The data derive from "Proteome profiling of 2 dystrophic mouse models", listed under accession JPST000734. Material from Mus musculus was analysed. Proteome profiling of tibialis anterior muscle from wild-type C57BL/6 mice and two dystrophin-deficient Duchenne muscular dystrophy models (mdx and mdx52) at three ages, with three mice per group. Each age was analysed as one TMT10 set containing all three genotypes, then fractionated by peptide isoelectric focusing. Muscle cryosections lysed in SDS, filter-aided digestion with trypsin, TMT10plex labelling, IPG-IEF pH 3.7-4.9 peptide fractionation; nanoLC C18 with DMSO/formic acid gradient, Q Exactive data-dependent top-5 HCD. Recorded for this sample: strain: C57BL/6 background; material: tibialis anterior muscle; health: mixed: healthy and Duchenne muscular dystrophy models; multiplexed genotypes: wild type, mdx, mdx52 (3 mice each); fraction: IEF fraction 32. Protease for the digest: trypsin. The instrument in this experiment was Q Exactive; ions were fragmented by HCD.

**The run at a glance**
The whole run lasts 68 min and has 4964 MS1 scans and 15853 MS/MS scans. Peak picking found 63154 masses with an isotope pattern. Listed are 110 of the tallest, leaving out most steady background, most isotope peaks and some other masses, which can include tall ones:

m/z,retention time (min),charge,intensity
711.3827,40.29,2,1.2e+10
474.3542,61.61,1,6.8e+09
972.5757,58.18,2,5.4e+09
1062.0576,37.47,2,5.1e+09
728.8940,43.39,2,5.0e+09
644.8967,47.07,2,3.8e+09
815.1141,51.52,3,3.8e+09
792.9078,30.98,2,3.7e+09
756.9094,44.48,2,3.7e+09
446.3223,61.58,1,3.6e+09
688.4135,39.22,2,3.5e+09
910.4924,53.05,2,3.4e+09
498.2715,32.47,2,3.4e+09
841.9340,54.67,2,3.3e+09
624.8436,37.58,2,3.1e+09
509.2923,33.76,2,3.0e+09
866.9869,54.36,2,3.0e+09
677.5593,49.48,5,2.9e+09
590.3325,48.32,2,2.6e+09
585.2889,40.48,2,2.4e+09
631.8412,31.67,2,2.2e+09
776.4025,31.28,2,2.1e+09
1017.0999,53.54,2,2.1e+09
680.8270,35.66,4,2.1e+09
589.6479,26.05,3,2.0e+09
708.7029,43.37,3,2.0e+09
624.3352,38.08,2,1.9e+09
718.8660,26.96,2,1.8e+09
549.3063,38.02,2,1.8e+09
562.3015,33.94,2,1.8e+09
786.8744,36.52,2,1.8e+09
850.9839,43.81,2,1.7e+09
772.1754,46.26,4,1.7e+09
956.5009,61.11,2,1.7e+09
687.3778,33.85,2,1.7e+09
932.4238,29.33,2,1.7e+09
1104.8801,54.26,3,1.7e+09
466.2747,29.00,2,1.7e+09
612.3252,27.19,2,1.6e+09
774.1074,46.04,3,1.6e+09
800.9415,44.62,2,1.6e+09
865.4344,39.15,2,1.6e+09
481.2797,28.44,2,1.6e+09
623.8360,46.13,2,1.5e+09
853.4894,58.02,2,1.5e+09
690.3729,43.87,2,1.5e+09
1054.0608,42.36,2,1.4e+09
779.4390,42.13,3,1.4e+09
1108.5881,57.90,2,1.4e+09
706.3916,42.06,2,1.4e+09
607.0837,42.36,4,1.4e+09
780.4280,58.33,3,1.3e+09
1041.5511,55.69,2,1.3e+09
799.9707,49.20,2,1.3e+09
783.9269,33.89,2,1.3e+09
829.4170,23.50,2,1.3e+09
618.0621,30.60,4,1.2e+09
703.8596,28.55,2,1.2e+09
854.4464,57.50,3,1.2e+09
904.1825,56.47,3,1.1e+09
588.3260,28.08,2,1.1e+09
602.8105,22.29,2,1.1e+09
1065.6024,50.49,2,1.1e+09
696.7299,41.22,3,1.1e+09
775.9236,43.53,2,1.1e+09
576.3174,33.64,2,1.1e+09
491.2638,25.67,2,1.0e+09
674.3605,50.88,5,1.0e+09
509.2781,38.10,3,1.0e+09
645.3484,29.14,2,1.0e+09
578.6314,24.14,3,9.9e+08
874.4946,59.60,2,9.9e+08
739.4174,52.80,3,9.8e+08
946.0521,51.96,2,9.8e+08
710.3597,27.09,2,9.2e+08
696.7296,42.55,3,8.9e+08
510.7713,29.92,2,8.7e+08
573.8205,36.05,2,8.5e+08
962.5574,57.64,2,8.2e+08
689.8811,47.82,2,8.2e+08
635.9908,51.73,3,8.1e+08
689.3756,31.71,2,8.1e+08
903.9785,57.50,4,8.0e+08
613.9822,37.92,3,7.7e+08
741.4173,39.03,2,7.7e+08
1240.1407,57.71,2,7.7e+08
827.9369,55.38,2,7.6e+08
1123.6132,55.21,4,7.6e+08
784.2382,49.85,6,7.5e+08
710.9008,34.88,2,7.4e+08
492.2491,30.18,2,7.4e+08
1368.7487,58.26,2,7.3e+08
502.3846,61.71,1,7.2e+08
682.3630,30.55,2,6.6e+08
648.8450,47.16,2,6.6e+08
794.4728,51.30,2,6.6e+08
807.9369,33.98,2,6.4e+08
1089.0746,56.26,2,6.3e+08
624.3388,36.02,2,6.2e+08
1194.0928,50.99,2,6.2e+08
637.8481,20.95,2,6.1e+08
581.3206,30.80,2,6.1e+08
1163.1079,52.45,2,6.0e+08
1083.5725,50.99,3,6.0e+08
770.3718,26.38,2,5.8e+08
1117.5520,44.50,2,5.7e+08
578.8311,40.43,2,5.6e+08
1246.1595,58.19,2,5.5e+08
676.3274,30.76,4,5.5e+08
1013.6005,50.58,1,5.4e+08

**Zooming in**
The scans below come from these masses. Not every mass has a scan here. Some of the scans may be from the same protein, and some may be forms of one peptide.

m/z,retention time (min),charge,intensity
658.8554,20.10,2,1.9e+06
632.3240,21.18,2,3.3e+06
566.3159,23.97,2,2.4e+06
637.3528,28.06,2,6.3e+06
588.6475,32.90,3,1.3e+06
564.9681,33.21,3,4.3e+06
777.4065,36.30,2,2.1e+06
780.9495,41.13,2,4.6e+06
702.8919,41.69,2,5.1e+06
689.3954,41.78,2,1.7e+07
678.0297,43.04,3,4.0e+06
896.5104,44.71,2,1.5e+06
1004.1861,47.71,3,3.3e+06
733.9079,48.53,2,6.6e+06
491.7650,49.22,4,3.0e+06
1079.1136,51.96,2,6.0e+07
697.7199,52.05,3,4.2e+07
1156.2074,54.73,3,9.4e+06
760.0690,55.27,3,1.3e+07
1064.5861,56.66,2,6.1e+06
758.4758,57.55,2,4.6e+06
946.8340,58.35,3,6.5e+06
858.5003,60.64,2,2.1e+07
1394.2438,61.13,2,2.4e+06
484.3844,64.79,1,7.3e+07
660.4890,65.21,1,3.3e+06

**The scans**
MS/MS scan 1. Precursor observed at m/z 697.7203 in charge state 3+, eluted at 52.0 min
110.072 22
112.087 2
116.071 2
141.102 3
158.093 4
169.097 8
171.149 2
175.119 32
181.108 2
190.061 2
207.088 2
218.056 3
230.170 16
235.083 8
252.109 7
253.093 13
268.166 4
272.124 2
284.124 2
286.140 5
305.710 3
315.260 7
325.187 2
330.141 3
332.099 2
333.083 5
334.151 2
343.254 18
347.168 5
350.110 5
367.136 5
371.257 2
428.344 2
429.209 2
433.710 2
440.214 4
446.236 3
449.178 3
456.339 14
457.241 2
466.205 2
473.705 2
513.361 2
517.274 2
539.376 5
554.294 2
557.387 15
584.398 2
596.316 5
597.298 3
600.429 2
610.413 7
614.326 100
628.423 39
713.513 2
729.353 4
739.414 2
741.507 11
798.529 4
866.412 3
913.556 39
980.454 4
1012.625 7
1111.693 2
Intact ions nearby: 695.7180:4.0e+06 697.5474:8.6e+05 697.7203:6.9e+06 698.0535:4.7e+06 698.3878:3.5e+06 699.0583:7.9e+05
First choice: (+229.16)-LITAIGDVVNHDPAVGDR 0.99
From: Glycogen phosphorylase, muscle form (Pygm, Q9WUB3)
What each peak is: 175.119 y1, 347.168 y3, 446.236 y4, 517.274 y5, 614.326 y6, 729.353 y7, 866.412 y8, 433.710 y8 2+, 980.454 y9, 343.254 b1, 456.339 b2, 557.387 b3, 628.423 b4, 741.507 b5, 798.529 b6, 913.556 b7, 1012.625 b8, 1111.693 b9, 739.414 b12 2+, 158.093 y1-NH3, 330.141 y3-NH3, 429.209 y4-NH3, 596.316 y6-H2O, 597.298 y6-NH3, 539.376 b3-H2O, 610.413 b4-H2O, 315.260 a1, 428.344 a2, 600.429 a4, 713.513 a5, 141.102 int. PA-CO, 169.097 int. PA, 252.109 int. NH, 253.093 int. HD, 268.166 int. PAV, 272.124 int. GDV, 284.124 int. DPA, 286.140 int. IGD, 325.187 int. PAVG, 367.136 int. NHD, 440.214 int. PAVGD, 466.205 int. VNHD, 110.072 imm H, 112.087 imm R-NH3, 230.170 intact tag

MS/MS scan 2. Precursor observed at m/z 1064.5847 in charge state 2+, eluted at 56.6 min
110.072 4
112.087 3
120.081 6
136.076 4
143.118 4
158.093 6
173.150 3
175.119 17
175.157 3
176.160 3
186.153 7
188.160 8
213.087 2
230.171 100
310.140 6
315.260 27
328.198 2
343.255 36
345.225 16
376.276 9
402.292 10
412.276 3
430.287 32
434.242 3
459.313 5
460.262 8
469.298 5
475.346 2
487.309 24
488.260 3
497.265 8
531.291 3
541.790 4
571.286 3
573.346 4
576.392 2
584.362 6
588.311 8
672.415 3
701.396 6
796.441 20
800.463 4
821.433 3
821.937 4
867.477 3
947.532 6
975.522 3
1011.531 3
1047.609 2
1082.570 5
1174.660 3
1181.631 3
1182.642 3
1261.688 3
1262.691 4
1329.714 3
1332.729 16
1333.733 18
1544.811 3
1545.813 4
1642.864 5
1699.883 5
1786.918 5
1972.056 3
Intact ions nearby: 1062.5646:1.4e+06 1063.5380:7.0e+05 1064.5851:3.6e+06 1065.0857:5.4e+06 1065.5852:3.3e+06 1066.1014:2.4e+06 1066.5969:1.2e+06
First choice: (+229.16)-LSGPPDASGAVFVLGGEGLR 0.99
From: Chronophin (Pdxp, P60487)
What each peak is: 175.119 y1, 345.225 y3, 531.291 y5, 588.311 y6, 701.396 y7, 800.463 y8, 947.532 y9, 1174.660 y12, 1261.688 y13, 1332.729 y14, 1544.811 y16, 821.433 y17 2+, 343.255 b1, 430.287 b2, 487.309 b3, 584.362 b4, 796.441 b6, 867.477 b7, 1011.531 b9, 1082.570 b10, 1181.631 b11, 158.093 y1-NH3, 328.198 y3-NH3, 571.286 y6-NH3, 412.276 b2-H2O, 469.298 b3-H2O, 315.260 a1, 402.292 a2, 459.313 a3, 213.087 int. PD, 310.140 int. PPD, 112.087 imm R-NH3, 120.081 imm F, 230.171 intact tag, 821.937 y17 2+ 13C, 1182.642 b11 13C, 1262.691 y13 13C, 1333.733 y14 13C, 1545.813 y16 13C

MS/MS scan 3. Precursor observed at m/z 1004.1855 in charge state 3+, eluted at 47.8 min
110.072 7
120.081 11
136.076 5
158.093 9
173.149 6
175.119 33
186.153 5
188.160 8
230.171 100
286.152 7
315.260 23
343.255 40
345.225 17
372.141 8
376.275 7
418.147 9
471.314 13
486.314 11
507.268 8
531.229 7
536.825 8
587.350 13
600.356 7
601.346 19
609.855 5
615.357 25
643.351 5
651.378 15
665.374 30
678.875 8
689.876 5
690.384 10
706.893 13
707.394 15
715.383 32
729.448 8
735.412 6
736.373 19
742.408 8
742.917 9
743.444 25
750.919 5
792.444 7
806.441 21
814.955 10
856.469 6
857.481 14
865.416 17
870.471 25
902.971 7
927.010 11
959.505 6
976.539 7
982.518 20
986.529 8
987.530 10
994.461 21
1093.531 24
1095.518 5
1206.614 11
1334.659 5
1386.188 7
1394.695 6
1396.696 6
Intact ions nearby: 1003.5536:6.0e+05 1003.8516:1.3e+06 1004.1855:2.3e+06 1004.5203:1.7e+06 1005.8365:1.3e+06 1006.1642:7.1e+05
First choice: (+229.16)-LQEDK(+229.16)EQM(+15.99)AQQLVEETQGFQR selected as M+1 0.80; else (+229.16)-LQEDK(+229.16)EQM(+15.99)AQ(+0.98)QLVEETQGFQR 0.05
Either deamidation, or the instrument picked a heavier isotope.
From: Plectin (Plec, Q9QXS1)
What each peak is for the leading candidate: 175.119 y1, 507.268 y4, 736.373 y6, 865.416 y7, 994.461 y8, 1093.531 y9, 1206.614 y10, 1334.659 y11, 343.255 b1, 471.314 b2, 600.356 b3, 715.383 b4, 536.825 b5 2+, 601.346 b6 2+, 665.374 b7 2+, 158.093 y1-NH3, 286.152 y2-NH3, 315.260 a1, 982.518 precursor-CH4SO 3+, 120.081 imm F, 230.171 intact tag

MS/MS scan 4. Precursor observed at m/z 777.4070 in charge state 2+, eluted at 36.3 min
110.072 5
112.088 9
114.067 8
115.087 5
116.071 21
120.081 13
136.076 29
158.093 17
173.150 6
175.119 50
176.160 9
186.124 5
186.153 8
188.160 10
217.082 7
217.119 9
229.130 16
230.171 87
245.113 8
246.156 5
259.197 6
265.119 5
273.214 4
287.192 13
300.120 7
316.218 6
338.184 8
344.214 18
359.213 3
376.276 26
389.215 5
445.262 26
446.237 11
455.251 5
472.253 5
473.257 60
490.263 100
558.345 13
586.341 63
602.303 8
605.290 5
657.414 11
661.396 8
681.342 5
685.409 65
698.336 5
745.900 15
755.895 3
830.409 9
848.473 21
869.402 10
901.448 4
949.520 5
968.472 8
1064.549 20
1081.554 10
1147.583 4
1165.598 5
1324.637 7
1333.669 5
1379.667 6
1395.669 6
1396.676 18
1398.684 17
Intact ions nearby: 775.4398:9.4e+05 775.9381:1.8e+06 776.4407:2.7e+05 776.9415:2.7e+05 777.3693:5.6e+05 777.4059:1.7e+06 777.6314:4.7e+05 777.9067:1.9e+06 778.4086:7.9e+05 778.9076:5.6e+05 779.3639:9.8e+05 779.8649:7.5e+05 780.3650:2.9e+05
First choice: (+229.16)-GGELVYTDTE(+14.02)AR 0.90
From: Plectin (Plec, Q9QXS1)
What each peak is: 175.119 y1, 246.156 y2, 389.215 y3, 490.263 y4, 605.290 y5, 869.402 y7, 968.472 y8, 1081.554 y9, 287.192 b1, 344.214 b2, 473.257 b3, 586.341 b4, 685.409 b5, 848.473 b6, 949.520 b7, 1064.549 b8, 1165.598 b9, 158.093 y1-NH3, 229.130 y2-NH3, 472.253 y4-H2O, 1147.583 b9-H2O, 259.197 a1, 316.218 a2, 445.262 a3, 558.345 a4, 657.414 a5, 217.082 int. TD, 217.119 int. TE(+14.02)-CO, 245.113 int. TE(+14.02), 265.119 int. YT, 112.088 imm R-NH3, 136.076 imm Y, 230.171 intact tag

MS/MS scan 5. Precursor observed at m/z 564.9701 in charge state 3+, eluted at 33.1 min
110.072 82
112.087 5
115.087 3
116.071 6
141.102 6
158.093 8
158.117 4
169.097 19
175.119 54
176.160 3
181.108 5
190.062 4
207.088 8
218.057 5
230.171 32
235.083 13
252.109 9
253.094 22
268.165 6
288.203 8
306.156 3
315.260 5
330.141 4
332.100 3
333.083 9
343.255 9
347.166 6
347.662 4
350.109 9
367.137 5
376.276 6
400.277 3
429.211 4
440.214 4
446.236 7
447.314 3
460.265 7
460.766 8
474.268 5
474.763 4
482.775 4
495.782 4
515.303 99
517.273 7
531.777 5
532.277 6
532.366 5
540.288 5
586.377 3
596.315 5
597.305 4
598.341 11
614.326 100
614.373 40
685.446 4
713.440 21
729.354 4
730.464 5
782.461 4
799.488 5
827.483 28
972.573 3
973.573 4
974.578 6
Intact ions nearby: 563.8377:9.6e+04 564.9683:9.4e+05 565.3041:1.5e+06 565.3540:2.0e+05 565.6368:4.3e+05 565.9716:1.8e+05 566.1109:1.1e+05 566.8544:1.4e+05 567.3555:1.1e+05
Against scan 1, this peptide measures about 398.25 Da lighter. The peaks in common include that scan's b1, y1, y3, y4, y5, y6 and y7. Moved by the same mass, divided by the ion's charge: scan 1's b6 to 400.277 (b2 here), b7 to 515.303 (b3 here), b8 to 614.373 (b4 here), b9 to 713.440 (b5 here), b12 2+ to 540.288 (b8 2+ here).
First choice: (+229.16)-IGDVVNHDPAVGDR 0.99
From: Glycogen phosphorylase, muscle form (Pygm, Q9WUB3)
What each peak is: 175.119 y1, 347.166 y3, 446.236 y4, 517.273 y5, 614.326 y6, 729.354 y7, 343.255 b1, 400.277 b2, 515.303 b3, 614.373 b4, 713.440 b5, 827.483 b6, 482.775 b7 2+, 540.288 b8 2+, 158.093 y1-NH3, 330.141 y3-NH3, 429.211 y4-NH3, 596.315 y6-H2O, 597.305 y6-NH3, 531.777 b8-NH3 2+, 315.260 a1, 586.377 a4, 685.446 a5, 799.488 a6, 141.102 int. PA-CO, 169.097 int. PA, 252.109 int. NH, 253.094 int. HD, 268.165 int. PAV, 367.137 int. NHD, 440.214 int. PAVGD, 110.072 imm H, 112.087 imm R-NH3, 230.171 intact tag, 532.277 b8-NH3 2+ 13C

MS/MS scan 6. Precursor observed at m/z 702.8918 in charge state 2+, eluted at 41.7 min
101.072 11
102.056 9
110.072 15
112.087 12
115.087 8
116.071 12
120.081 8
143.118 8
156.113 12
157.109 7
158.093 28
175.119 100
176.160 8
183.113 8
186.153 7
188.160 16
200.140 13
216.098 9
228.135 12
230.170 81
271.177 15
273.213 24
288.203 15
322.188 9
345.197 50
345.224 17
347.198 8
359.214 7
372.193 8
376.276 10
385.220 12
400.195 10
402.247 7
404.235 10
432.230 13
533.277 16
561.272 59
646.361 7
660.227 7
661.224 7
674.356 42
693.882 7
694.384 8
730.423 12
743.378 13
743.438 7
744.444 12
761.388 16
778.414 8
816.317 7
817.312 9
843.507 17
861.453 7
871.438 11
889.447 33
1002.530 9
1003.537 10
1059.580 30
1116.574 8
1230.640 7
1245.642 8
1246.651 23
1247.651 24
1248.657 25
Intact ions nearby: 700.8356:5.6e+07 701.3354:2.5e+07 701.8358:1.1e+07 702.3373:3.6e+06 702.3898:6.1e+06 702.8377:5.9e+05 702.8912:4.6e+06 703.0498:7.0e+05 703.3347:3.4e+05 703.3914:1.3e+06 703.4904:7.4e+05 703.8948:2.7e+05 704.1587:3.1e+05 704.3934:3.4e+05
First choice: (+229.16)-DSELSQLNLR selected as M+1 0.99
From: Myosin-7B (Myh7b, A2AQP0)
What each peak is: 175.119 y1, 288.203 y2, 402.247 y3, 730.423 y6, 843.507 y7, 1059.580 y9, 345.197 b1, 432.230 b2, 561.272 b3, 674.356 b4, 761.388 b5, 889.447 b6, 1002.530 b7, 1116.574 b8, 157.109 y1-H2O, 158.093 y1-NH3, 271.177 y2-NH3, 385.220 y3-NH3, 743.378 b5-H2O, 871.438 b6-H2O, 404.235 a2, 533.277 a3, 646.361 a4, 861.453 a6, 693.882 precursor-NH3 2+, 200.140 int. LN-CO, 216.098 int. SQ, 228.135 int. LN, 101.072 imm Q, 102.056 imm E, 112.087 imm R-NH3, 230.170 intact tag, 694.384 precursor-NH3 2+ 13C, 1003.537 b7 13C

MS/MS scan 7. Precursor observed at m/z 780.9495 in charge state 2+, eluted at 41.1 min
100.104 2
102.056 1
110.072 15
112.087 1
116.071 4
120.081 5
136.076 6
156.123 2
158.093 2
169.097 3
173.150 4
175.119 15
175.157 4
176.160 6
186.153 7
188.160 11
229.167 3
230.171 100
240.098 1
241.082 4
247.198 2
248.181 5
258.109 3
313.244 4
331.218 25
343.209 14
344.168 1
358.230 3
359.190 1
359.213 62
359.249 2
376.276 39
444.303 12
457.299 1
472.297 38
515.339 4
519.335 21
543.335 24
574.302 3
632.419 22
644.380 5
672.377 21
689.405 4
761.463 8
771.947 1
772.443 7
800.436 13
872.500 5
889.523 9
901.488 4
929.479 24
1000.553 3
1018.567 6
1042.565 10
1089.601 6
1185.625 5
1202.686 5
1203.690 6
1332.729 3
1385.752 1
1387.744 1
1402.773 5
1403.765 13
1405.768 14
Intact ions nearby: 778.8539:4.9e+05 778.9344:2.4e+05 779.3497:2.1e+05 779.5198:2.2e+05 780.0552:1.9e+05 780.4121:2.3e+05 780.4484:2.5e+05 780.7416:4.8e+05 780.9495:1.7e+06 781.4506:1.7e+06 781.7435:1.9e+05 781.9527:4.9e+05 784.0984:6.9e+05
First choice: (+229.16)-ELAEQELE(+14.02)K(+229.16) 0.90
From: Plectin (Plec, Q9QXS1)
What each peak is: 376.276 y1, 519.335 y2, 632.419 y3, 761.463 y4, 889.523 y5, 1018.567 y6, 1089.601 y7, 1202.686 y8, 359.213 b1, 472.297 b2, 543.335 b3, 672.377 b4, 800.436 b5, 929.479 b6, 1042.565 b7, 1185.625 b8, 359.249 y1-NH3, 872.500 y5-NH3, 1000.553 y6-H2O, 331.218 a1, 444.303 a2, 515.339 a3, 644.380 a4, 901.488 a6, 771.947 precursor-H2O 2+, 772.443 precursor-NH3 2+, 240.098 int. EQ-H2O, 258.109 int. EQ, 102.056 imm E, 230.171 intact tag, 1203.690 y8 13C

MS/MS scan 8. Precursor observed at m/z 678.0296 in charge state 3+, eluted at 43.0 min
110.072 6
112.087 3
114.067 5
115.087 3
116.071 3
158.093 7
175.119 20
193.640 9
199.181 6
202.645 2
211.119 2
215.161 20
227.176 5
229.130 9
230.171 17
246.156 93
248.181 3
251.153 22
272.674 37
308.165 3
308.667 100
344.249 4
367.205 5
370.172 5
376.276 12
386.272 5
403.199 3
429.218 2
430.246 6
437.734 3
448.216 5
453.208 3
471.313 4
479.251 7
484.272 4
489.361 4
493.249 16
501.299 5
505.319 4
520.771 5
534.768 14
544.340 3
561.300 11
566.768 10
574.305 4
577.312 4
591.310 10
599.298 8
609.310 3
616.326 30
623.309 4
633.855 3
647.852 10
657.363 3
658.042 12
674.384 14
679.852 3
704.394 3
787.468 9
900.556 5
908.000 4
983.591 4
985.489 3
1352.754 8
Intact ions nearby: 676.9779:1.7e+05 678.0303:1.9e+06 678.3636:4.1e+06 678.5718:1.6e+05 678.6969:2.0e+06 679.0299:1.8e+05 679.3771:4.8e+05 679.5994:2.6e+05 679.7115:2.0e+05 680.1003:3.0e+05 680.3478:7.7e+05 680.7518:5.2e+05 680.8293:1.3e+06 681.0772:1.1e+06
First choice: (+229.16)-RDDPSGQM(+15.99)LLLLSDAR 0.99
From: Plectin (Plec, Q9QXS1)
What each peak is: 175.119 y1, 246.156 y2, 448.216 y4, 561.300 y5, 674.384 y6, 787.468 y7, 900.556 y8, 386.272 b1, 193.640 b1 2+, 501.299 b2, 251.153 b2 2+, 616.326 b3, 308.667 b3 2+, 429.218 b6 2+, 985.489 b7, 493.249 b7 2+, 566.768 b8 2+, 623.309 b9 2+, 679.852 b10 2+, 158.093 y1-NH3, 229.130 y2-NH3, 657.363 y6-NH3, 983.591 y9-CH4SO, 1352.754 y13-CH4SO, 484.272 b2-NH3, 599.298 b3-NH3, 199.181 int. LL-CO, 227.176 int. LL, 370.172 int. PSGQ, 112.087 imm R-NH3, 230.171 intact tag

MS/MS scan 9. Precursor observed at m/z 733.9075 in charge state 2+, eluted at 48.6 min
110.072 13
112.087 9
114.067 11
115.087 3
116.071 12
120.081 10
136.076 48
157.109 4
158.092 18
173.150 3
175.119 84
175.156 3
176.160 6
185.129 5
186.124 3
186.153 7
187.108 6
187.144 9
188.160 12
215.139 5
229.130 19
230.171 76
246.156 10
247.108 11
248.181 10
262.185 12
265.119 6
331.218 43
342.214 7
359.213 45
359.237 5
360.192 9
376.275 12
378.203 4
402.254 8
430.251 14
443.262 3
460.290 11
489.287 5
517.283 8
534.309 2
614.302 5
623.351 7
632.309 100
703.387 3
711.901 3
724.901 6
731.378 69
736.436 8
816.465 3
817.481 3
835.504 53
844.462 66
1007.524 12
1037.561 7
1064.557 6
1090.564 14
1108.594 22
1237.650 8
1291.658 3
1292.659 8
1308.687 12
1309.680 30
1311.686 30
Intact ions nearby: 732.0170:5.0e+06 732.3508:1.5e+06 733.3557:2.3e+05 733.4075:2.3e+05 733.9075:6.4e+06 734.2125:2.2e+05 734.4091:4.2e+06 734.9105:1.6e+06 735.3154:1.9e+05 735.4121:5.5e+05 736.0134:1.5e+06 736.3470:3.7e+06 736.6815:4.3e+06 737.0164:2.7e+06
First choice: (+229.16)-EASDVLYTIAR 0.99
From: Ribosomal protein S6 kinase alpha-2 (Rps6ka2, Q9WUT3)
What each peak is: 175.119 y1, 246.156 y2, 359.237 y3, 460.290 y4, 623.351 y5, 736.436 y6, 835.504 y7, 1037.561 y9, 359.213 b1, 430.251 b2, 517.283 b3, 632.309 b4, 731.378 b5, 844.462 b6, 1007.524 b7, 157.109 y1-H2O, 158.092 y1-NH3, 229.130 y2-NH3, 342.214 y3-NH3, 443.262 y4-NH3, 614.302 b4-H2O, 1090.564 b8-H2O, 331.218 a1, 402.254 a2, 489.287 a3, 703.387 a5, 816.465 a6, 724.901 precursor-H2O 2+, 185.129 int. IA, 187.144 int. TI-CO, 215.139 int. TI, 247.108 int. YT-H2O, 265.119 int. YT, 360.192 int. LYT-H2O, 378.203 int. LYT, 112.087 imm R-NH3, 136.076 imm Y, 230.171 intact tag

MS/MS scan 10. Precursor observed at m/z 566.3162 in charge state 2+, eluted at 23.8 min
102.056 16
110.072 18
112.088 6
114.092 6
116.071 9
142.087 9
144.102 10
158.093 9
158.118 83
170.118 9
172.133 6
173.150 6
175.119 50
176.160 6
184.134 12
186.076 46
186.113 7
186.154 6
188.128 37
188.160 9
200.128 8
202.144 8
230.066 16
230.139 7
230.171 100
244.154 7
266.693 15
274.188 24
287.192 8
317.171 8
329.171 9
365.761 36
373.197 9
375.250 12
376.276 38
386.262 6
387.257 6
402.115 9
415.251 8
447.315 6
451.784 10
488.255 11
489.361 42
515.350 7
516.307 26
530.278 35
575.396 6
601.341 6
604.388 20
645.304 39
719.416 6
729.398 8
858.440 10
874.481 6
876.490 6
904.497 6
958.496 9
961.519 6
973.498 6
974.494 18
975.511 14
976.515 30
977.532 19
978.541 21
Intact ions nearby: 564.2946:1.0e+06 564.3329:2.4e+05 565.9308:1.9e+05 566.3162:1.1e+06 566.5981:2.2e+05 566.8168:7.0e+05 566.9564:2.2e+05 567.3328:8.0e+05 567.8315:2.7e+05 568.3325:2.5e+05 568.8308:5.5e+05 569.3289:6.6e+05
First choice: (+229.16)-EEIQEVR 0.80; else (+229.16)-EELQEVR 0.05
Leucine and isoleucine cannot be told apart here.
From: Pyruvate dehydrogenase E1 component subunit alpha, somatic form, mitochondrial (Pdha1, P35486) (or a close relative)
What each peak is for the leading candidate: 175.119 y1, 274.188 y2, 488.255 b2, 601.341 b3, 729.398 b4, 858.440 b5, 158.093 y1-NH3, 102.056 imm E, 112.088 imm R-NH3, 230.171 intact tag

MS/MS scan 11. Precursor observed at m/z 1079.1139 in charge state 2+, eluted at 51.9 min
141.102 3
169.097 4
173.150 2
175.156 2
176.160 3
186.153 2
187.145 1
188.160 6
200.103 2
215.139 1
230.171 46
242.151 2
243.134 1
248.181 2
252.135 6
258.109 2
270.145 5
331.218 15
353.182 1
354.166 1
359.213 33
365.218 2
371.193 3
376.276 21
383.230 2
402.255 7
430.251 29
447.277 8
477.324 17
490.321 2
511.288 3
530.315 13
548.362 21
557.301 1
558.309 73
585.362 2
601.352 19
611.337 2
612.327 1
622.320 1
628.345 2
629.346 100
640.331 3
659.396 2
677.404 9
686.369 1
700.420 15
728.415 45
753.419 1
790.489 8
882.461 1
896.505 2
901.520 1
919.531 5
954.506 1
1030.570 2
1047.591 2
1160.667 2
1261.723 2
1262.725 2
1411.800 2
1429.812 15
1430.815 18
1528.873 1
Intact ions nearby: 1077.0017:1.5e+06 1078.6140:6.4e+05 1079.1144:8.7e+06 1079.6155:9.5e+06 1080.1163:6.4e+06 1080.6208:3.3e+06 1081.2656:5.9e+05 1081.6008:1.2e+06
First choice: (+229.16)-EAQAVPATLQELEATK(+229.16) 0.99
From: Plectin (Plec, Q9QXS1)
What each peak is: 376.276 y1, 477.324 y2, 548.362 y3, 677.404 y4, 790.489 y5, 919.531 y6, 1047.591 y7, 1160.667 y8, 1261.723 y9, 1429.812 y11, 1528.873 y12, 359.213 b1, 430.251 b2, 558.309 b3, 629.346 b4, 728.415 b5, 896.505 b7, 659.396 y4-H2O, 901.520 y6-H2O, 1030.570 y7-NH3, 1411.800 y11-H2O, 611.337 b4-H2O, 331.218 a1, 402.255 a2, 530.315 a3, 601.352 a4, 700.420 a5, 141.102 int. PA-CO, 169.097 int. PA, 187.145 int. TL-CO, 200.103 int. AQ, 215.139 int. TL, 242.151 int. LQ, 243.134 int. EL, 252.135 int. PAT-H2O, 258.109 int. QE, 270.145 int. PAT, 353.182 int. LQE-H2O, 371.193 int. LQE, 383.230 int. PATL, 511.288 int. PATLQ, 640.331 int. PATLQE, 230.171 intact tag, 1262.725 y9 13C, 1430.815 y11 13C

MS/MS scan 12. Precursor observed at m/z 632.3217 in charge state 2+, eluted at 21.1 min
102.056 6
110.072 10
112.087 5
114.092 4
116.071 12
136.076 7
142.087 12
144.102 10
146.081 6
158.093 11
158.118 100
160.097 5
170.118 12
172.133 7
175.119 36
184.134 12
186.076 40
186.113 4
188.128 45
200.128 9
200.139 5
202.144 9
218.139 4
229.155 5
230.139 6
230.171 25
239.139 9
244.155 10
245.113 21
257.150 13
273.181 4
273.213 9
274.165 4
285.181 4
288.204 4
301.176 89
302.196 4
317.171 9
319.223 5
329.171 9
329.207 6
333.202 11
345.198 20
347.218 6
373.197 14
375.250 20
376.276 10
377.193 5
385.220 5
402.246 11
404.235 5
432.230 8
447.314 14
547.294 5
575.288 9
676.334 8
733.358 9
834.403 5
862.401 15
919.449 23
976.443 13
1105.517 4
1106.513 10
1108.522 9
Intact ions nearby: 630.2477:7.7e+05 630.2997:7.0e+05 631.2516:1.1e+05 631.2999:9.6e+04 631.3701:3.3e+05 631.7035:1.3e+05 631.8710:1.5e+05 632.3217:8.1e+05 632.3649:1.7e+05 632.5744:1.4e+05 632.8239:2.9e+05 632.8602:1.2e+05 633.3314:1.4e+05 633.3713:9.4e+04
First choice: (+229.16)-DSE(+14.02)TGENIR 0.90
From: Stress-70 protein, mitochondrial (Hspa9, P38647)
What each peak is: 175.119 y1, 288.204 y2, 402.246 y3, 919.449 y8, 345.198 b1, 432.230 b2, 575.288 b3, 676.334 b4, 733.358 b5, 862.401 b6, 976.443 b7, 158.093 y1-NH3, 385.220 y3-NH3, 404.235 a2, 547.294 a3, 834.403 a6, 102.056 imm E, 112.087 imm R-NH3, 230.171 intact tag

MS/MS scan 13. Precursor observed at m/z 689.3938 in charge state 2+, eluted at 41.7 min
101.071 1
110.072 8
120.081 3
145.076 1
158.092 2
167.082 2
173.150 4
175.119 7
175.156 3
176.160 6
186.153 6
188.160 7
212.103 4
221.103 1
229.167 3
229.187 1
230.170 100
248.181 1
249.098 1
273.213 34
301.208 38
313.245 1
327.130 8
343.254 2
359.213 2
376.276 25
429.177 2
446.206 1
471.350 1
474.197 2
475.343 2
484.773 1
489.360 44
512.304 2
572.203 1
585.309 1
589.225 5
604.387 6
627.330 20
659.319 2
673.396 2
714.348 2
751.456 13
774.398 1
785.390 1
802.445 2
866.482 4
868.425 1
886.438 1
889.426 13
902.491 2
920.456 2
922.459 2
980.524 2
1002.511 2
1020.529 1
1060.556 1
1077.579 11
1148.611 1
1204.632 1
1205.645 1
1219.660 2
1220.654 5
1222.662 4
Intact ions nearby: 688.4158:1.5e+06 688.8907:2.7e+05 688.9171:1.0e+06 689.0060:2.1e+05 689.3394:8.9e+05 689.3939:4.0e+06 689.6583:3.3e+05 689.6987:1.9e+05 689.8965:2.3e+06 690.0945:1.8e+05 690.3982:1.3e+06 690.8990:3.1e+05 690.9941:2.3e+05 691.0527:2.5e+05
First choice: (+229.16)-APNDFN(+0.98)LK(+229.16) 0.99
From: Glycogen phosphorylase, muscle form (Pygm, Q9WUB3)
What each peak is: 376.276 y1, 489.360 y2, 604.387 y3, 751.456 y4, 866.482 y5, 980.524 y6, 1077.579 y7, 301.208 b1, 512.304 b3, 627.330 b4, 774.398 b5, 889.426 b6, 1002.511 b7, 471.350 y2-H2O, 1060.556 y7-NH3, 273.213 a1, 212.103 int. PN, 327.130 int. PND, 474.197 int. PNDF, 589.225 int. PNDFN(+0.98), 120.081 imm F, 230.170 intact tag

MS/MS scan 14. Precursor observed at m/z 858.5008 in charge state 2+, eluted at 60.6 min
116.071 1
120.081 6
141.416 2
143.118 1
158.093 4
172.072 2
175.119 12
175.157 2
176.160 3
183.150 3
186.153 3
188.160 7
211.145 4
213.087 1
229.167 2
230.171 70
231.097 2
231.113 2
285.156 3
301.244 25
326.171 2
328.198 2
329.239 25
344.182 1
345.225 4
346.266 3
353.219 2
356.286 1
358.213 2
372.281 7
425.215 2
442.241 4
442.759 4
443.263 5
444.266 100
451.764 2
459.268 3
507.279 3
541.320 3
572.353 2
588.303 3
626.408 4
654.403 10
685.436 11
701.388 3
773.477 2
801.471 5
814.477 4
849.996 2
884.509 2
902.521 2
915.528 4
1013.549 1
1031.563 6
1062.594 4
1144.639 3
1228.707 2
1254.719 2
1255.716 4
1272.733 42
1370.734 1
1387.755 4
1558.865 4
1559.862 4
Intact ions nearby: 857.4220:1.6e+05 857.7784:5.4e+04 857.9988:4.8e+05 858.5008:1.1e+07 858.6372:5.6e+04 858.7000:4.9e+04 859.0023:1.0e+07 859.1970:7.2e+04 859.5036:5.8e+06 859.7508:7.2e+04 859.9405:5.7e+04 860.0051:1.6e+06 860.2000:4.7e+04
First choice: (+229.16)-VDPLFTELLNGIR 0.99
From: Stalled ribosome sensor GCN1 (Gcn1, E9PVA8)
What each peak is: 175.119 y1, 345.225 y3, 459.268 y4, 572.353 y5, 685.436 y6, 814.477 y7, 915.528 y8, 1062.594 y9, 1272.733 y11, 1387.755 y12, 329.239 b1, 444.266 b2, 541.320 b3, 654.403 b4, 801.471 b5, 902.521 b6, 1031.563 b7, 1144.639 b8, 158.093 y1-NH3, 328.198 y3-NH3, 442.241 y4-NH3, 1254.719 y11-H2O, 1255.716 y11-NH3, 1370.734 y12-NH3, 884.509 b6-H2O, 1013.549 b7-H2O, 301.244 a1, 626.408 a4, 773.477 a5, 172.072 int. NG, 183.150 int. PL-CO, 211.145 int. PL, 213.087 int. DP, 231.097 int. TE, 285.156 int. LNG, 326.171 int. DPL, 344.182 int. TEL, 358.213 int. PLF, 588.303 int. PLFTE, 701.388 int. PLFTEL, 120.081 imm F, 230.171 intact tag

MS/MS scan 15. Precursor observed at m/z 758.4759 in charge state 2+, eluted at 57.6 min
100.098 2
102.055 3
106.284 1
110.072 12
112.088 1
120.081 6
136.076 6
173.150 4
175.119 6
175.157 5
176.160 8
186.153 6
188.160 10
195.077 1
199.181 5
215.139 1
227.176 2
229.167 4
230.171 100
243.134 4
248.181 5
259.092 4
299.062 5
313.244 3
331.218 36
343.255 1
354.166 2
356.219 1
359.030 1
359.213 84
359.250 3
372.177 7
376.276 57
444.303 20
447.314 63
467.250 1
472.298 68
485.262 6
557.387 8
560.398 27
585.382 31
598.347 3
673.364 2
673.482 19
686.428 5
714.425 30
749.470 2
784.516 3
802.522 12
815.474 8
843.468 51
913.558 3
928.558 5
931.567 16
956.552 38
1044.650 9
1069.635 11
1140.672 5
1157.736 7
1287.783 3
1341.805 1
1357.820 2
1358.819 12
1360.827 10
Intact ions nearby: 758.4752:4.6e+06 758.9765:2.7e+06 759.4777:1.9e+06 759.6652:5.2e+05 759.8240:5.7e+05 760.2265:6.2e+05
First choice: (+229.16)-ELIEELIAK(+229.16) 0.99
From: Nucleolar protein 14 (Nop14, Q8R3N1)
What each peak is: 376.276 y1, 447.314 y2, 560.398 y3, 673.482 y4, 802.522 y5, 931.567 y6, 1044.650 y7, 1157.736 y8, 359.213 b1, 472.298 b2, 585.382 b3, 714.425 b4, 843.468 b5, 956.552 b6, 1069.635 b7, 1140.672 b8, 359.250 y1-NH3, 784.516 y5-H2O, 913.558 y6-H2O, 331.218 a1, 444.303 a2, 557.387 a3, 686.428 a4, 815.474 a5, 928.558 a6, 749.470 precursor-H2O 2+, 199.181 int. LI-CO, 215.139 int. IE-CO, 227.176 int. LI, 243.134 int. IE, 259.092 int. EE, 354.166 int. IEE-H2O, 356.219 int. LIE, 372.177 int. IEE, 485.262 int. LIEE, 102.055 imm E, 230.171 intact tag

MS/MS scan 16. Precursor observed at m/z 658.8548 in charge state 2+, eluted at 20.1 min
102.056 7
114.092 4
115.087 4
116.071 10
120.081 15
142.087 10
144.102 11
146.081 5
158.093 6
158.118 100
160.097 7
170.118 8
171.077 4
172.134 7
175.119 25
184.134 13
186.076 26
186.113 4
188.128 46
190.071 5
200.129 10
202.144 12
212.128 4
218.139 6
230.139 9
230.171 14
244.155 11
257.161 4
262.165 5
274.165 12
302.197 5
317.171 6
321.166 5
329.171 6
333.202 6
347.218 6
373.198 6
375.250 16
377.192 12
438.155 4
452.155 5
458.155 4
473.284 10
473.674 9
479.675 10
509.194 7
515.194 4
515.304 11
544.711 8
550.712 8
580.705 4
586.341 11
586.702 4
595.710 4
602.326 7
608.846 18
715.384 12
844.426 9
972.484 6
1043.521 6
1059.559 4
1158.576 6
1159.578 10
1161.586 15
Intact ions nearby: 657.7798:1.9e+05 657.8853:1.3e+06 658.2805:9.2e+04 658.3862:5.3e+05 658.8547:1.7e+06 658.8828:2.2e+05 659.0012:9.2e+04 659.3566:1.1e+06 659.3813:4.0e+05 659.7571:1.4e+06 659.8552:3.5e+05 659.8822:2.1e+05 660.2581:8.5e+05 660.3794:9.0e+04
First choice: (+229.16)-GK(+100.02)AEEQAVR 0.90
From: Plectin (Plec, Q9QXS1)
What each peak is: 175.119 y1, 473.284 y4, 602.326 y5, 515.304 b2, 586.341 b3, 715.384 b4, 844.426 b5, 972.484 b6, 1043.521 b7, 158.093 y1-NH3, 257.161 y2-NH3, 102.056 imm E, 230.171 intact tag

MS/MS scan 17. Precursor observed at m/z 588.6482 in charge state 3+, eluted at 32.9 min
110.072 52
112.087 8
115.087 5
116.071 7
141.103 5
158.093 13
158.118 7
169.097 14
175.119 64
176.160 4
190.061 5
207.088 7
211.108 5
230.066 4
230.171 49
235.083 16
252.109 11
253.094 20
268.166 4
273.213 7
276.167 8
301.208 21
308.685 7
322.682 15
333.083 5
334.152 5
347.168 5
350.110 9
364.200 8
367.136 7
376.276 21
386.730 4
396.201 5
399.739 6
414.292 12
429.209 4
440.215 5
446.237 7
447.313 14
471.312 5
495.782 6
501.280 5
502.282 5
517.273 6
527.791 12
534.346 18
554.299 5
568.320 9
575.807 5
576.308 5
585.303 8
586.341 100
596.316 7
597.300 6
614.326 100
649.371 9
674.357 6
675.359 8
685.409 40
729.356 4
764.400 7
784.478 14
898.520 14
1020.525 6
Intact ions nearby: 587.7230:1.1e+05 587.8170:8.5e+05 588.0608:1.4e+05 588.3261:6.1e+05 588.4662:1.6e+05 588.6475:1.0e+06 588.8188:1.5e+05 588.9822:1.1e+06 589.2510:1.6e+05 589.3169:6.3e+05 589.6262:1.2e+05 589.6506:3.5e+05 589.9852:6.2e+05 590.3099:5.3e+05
Compared with scan 5, this peptide measures about 71.03 Da heavier. Recurring here: that scan's y1, y3, y4, y5, y6 and y7. Shifted by that mass: that scan's b1 to 414.292 (b2 here), b2 to 471.312 (b3 here), b3 to 586.341 (b4 here), b4 to 685.409 (b5 here), b5 to 784.478 (b6 here).
First choice: (+229.16)-AIGDVVNHDPAVGDR 0.99
From: Glycogen phosphorylase, muscle form (Pygm, Q9WUB3)
What each peak is: 175.119 y1, 347.168 y3, 446.237 y4, 517.273 y5, 614.326 y6, 729.356 y7, 301.208 b1, 414.292 b2, 471.312 b3, 586.341 b4, 685.409 b5, 784.478 b6, 898.520 b7, 575.807 b9 2+, 158.093 y1-NH3, 429.209 y4-NH3, 596.316 y6-H2O, 597.300 y6-NH3, 273.213 a1, 141.103 int. PA-CO, 169.097 int. PA, 252.109 int. NH, 253.094 int. HD, 268.166 int. PAV, 367.136 int. NHD, 440.215 int. PAVGD, 110.072 imm H, 112.087 imm R-NH3, 230.171 intact tag, 576.308 b9 2+ 13C

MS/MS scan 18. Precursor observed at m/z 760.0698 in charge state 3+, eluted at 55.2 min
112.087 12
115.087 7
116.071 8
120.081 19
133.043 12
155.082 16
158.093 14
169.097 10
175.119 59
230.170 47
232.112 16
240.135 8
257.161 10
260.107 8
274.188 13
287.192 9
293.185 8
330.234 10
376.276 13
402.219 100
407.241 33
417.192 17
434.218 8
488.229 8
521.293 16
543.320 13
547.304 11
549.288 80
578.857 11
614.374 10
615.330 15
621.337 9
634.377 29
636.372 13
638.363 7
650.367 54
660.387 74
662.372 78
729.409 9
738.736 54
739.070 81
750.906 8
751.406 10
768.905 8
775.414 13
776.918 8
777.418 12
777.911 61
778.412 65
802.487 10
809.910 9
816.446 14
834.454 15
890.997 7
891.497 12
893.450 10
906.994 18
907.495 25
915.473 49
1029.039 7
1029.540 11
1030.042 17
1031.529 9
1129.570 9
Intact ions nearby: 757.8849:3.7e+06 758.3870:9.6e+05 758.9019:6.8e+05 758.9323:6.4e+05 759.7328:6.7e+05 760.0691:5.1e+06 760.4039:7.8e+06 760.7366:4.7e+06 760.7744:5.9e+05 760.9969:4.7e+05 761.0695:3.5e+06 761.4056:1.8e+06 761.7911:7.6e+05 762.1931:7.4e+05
First choice: (+229.16)-GDFIPGLRVDGM(+15.99)DILC(+57.02)VR 0.99
From: Pyruvate dehydrogenase E1 component subunit alpha, somatic form, mitochondrial (Pdha1, P35486)
What each peak is: 175.119 y1, 274.188 y2, 434.218 y3, 547.304 y4, 660.387 y5, 775.414 y6, 287.192 b1, 402.219 b2, 549.288 b3, 662.372 b4, 816.446 b6, 543.320 b8 2+, 650.367 b10 2+, 809.910 b13 2+, 158.093 y1-NH3, 257.161 y2-NH3, 417.192 y3-NH3, 915.473 y8-CH4SO, 1129.570 y10-CH4SO, 521.293 a3, 634.377 a4, 738.736 precursor-CH4SO 3+, 155.082 int. PG, 232.112 int. C(+57.02)V-CO, 260.107 int. C(+57.02)V, 638.363 int. PGLRVD, 112.087 imm R-NH3, 120.081 imm F, 133.043 imm C(cam), 230.170 intact tag, 739.070 precursor-CH4SO 3+ 13C

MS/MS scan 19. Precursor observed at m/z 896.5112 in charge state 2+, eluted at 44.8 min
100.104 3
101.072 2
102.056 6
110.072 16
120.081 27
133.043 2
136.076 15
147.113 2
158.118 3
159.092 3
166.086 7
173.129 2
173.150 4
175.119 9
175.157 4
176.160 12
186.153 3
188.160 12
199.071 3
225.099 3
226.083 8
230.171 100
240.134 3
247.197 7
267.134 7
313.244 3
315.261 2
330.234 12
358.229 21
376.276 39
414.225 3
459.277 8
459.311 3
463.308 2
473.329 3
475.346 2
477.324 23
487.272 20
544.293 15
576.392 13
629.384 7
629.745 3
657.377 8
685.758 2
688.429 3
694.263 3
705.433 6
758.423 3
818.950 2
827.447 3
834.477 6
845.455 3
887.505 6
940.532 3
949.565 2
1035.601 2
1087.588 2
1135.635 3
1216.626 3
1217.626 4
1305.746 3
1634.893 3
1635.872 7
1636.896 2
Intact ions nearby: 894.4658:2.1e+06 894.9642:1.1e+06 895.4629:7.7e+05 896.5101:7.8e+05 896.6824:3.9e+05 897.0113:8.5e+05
First choice: (+229.16)-QEGLTSIEEVTK(+229.16) 0.99
From: Plectin (Plec, Q9QXS1)
What each peak is: 376.276 y1, 477.324 y2, 576.392 y3, 705.433 y4, 834.477 y5, 1135.635 y8, 1305.746 y10, 358.229 b1, 487.272 b2, 544.293 b3, 657.377 b4, 758.423 b5, 845.455 b6, 1087.588 b8, 1216.626 b9, 459.311 y2-H2O, 827.447 b6-H2O, 940.532 b7-H2O, 330.234 a1, 459.277 a2, 629.384 a4, 887.505 precursor-H2O 2+, 101.072 imm Q, 102.056 imm E, 230.171 intact tag, 1217.626 b9 13C

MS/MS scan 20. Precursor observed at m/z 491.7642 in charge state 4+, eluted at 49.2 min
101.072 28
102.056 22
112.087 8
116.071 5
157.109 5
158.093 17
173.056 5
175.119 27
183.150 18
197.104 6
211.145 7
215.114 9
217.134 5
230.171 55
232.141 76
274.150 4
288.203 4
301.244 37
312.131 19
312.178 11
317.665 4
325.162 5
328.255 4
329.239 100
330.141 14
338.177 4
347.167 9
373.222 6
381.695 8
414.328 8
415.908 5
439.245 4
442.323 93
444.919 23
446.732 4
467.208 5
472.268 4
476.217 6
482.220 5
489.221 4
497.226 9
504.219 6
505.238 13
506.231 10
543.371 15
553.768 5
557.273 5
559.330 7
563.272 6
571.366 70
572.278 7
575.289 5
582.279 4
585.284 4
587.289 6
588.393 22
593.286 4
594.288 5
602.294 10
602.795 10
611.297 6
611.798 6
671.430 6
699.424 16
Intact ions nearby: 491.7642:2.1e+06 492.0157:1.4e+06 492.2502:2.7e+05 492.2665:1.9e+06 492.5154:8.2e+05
First choice: not identified

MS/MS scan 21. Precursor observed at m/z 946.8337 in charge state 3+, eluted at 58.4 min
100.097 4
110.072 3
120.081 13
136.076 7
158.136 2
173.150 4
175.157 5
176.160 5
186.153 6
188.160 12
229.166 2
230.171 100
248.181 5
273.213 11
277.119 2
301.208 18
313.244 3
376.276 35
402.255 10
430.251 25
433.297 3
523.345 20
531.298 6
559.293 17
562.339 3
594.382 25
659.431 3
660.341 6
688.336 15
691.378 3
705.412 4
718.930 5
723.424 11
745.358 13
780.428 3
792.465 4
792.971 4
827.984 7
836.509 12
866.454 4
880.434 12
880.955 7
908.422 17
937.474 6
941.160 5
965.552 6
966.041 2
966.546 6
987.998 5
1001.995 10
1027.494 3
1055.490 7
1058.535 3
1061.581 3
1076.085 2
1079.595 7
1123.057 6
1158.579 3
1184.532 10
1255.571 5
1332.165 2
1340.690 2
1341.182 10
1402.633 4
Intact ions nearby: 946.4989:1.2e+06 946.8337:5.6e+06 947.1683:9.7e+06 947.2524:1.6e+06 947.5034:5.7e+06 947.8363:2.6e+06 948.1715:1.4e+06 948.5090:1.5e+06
First choice: (+229.16)-AEEEGYFEAFK(+229.16)NELEAFK(+229.16) 0.99
From: Hsp90 co-chaperone Cdc37-like 1 (Cdc37l1, Q9CZP7)
What each peak is: 376.276 y1, 523.345 y2, 594.382 y3, 723.424 y4, 836.509 y5, 965.552 y6, 1079.595 y7, 718.930 y8 2+, 792.465 y9 2+, 827.984 y10 2+, 966.041 y12 2+, 1076.085 y14 2+, 301.208 b1, 430.251 b2, 559.293 b3, 688.336 b4, 745.358 b5, 908.422 b6, 1055.490 b7, 1184.532 b8, 1255.571 b9, 1402.633 b10, 937.474 b12 2+, 1001.995 b13 2+, 1058.535 b14 2+, 1123.057 b15 2+, 1158.579 b16 2+, 705.412 y4-H2O, 1061.581 y7-H2O, 273.213 a1, 402.255 a2, 531.298 a3, 660.341 a4, 1027.494 a7, 941.160 precursor-NH3 3+, 277.119 int. FE, 120.081 imm F, 136.076 imm Y, 230.171 intact tag, 792.971 y9 2+ 13C

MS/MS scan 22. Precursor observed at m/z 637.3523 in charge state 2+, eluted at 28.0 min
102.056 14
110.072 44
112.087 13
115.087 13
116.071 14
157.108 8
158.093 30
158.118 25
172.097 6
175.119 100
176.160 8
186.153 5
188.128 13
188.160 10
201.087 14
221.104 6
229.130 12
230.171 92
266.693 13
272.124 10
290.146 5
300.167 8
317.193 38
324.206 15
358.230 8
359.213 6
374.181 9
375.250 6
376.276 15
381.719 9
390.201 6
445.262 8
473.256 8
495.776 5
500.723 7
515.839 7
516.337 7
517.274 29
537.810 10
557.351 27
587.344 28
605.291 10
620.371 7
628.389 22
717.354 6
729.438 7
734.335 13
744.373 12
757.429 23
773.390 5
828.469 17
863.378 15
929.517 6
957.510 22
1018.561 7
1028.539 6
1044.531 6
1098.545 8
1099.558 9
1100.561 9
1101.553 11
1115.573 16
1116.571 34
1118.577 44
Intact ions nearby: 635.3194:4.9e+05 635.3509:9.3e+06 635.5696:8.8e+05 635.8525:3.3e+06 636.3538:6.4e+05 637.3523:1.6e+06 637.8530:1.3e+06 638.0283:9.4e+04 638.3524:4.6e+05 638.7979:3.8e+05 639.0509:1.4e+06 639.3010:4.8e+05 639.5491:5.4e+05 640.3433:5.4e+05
First choice: (+229.16)-VK(+100.02)AEAEAAR 0.90
From: Plectin (Plec, Q9QXS1)
What each peak is: 175.119 y1, 317.193 y3, 517.274 y5, 717.354 y7, 557.351 b2, 628.389 b3, 757.429 b4, 828.469 b5, 957.510 b6, 1028.539 b7, 157.108 y1-H2O, 158.093 y1-NH3, 229.130 y2-NH3, 300.167 y3-NH3, 729.438 a4, 929.517 a6, 272.124 int. AEA, 102.056 imm E, 112.087 imm R-NH3, 230.171 intact tag

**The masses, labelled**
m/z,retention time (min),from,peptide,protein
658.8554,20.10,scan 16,(+229.16)-GK(+100.02)AEEQAVR,Plec
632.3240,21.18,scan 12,(+229.16)-DSE(+14.02)TGENIR,Hspa9
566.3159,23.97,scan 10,(+229.16)-EEIQEVR (I or L uncertain),Pdha1 (or a close relative)
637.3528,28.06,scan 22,(+229.16)-VK(+100.02)AEAEAAR,Plec
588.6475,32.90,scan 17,(+229.16)-AIGDVVNHDPAVGDR,Pygm
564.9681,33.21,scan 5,(+229.16)-IGDVVNHDPAVGDR,Pygm
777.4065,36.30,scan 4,(+229.16)-GGELVYTDTE(+14.02)AR,Plec
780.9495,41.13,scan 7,(+229.16)-ELAEQELE(+14.02)K(+229.16),Plec
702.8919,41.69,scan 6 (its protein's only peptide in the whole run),(+229.16)-DSELSQLNLR selected as M+1,Myh7b (rests on one peptide)
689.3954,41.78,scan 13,(+229.16)-APNDFN(+0.98)LK(+229.16),Pygm
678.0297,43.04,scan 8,(+229.16)-RDDPSGQM(+15.99)LLLLSDAR,Plec
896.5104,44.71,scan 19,(+229.16)-QEGLTSIEEVTK(+229.16),Plec
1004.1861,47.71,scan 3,(+229.16)-LQEDK(+229.16)EQM(+15.99)AQQLVEETQGFQR selected as M+1 (uncertain),Plec
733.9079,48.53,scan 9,(+229.16)-EASDVLYTIAR,Rps6ka2
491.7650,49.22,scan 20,unassigned,-
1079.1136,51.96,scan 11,(+229.16)-EAQAVPATLQELEATK(+229.16),Plec
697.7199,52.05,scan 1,(+229.16)-LITAIGDVVNHDPAVGDR,Pygm
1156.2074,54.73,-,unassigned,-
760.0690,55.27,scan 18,(+229.16)-GDFIPGLRVDGM(+15.99)DILC(+57.02)VR,Pdha1
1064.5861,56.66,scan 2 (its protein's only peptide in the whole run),(+229.16)-LSGPPDASGAVFVLGGEGLR,Pdxp (rests on one peptide)
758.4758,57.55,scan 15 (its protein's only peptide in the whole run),(+229.16)-ELIEELIAK(+229.16),Nop14 (rests on one peptide)
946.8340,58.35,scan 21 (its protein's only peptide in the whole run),(+229.16)-AEEEGYFEAFK(+229.16)NELEAFK(+229.16),Cdc37l1 (rests on one peptide)
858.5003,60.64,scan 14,(+229.16)-VDPLFTELLNGIR,Gcn1
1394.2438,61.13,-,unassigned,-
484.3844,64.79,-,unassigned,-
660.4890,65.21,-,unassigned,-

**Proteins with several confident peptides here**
- Scans 1, 5, 13 and 17: 4 peptides of Glycogen phosphorylase, muscle form (Pygm, Q9WUB3). These scans cover residues 249-256 and 623-640 of its 842 residues.
- Scans 3, 4, 7, 8, 11, 16, 19 and 22: 8 peptides of Plectin (Plec, Q9QXS1). These scans cover residues 1259-1274, 1666-1674, 1822-1830, 1833-1841, 2491-2511, 3035-3046, 4010-4025 and 4056-4067 of its 4691 residues.
- Scans 10 and 18: 2 peptides of Pyruvate dehydrogenase E1 component subunit alpha, somatic form, mitochondrial (Pdha1, P35486). These scans cover residues 246-263 and 305-311 of its 390 residues. 1 of the peptides could also come from a close relative.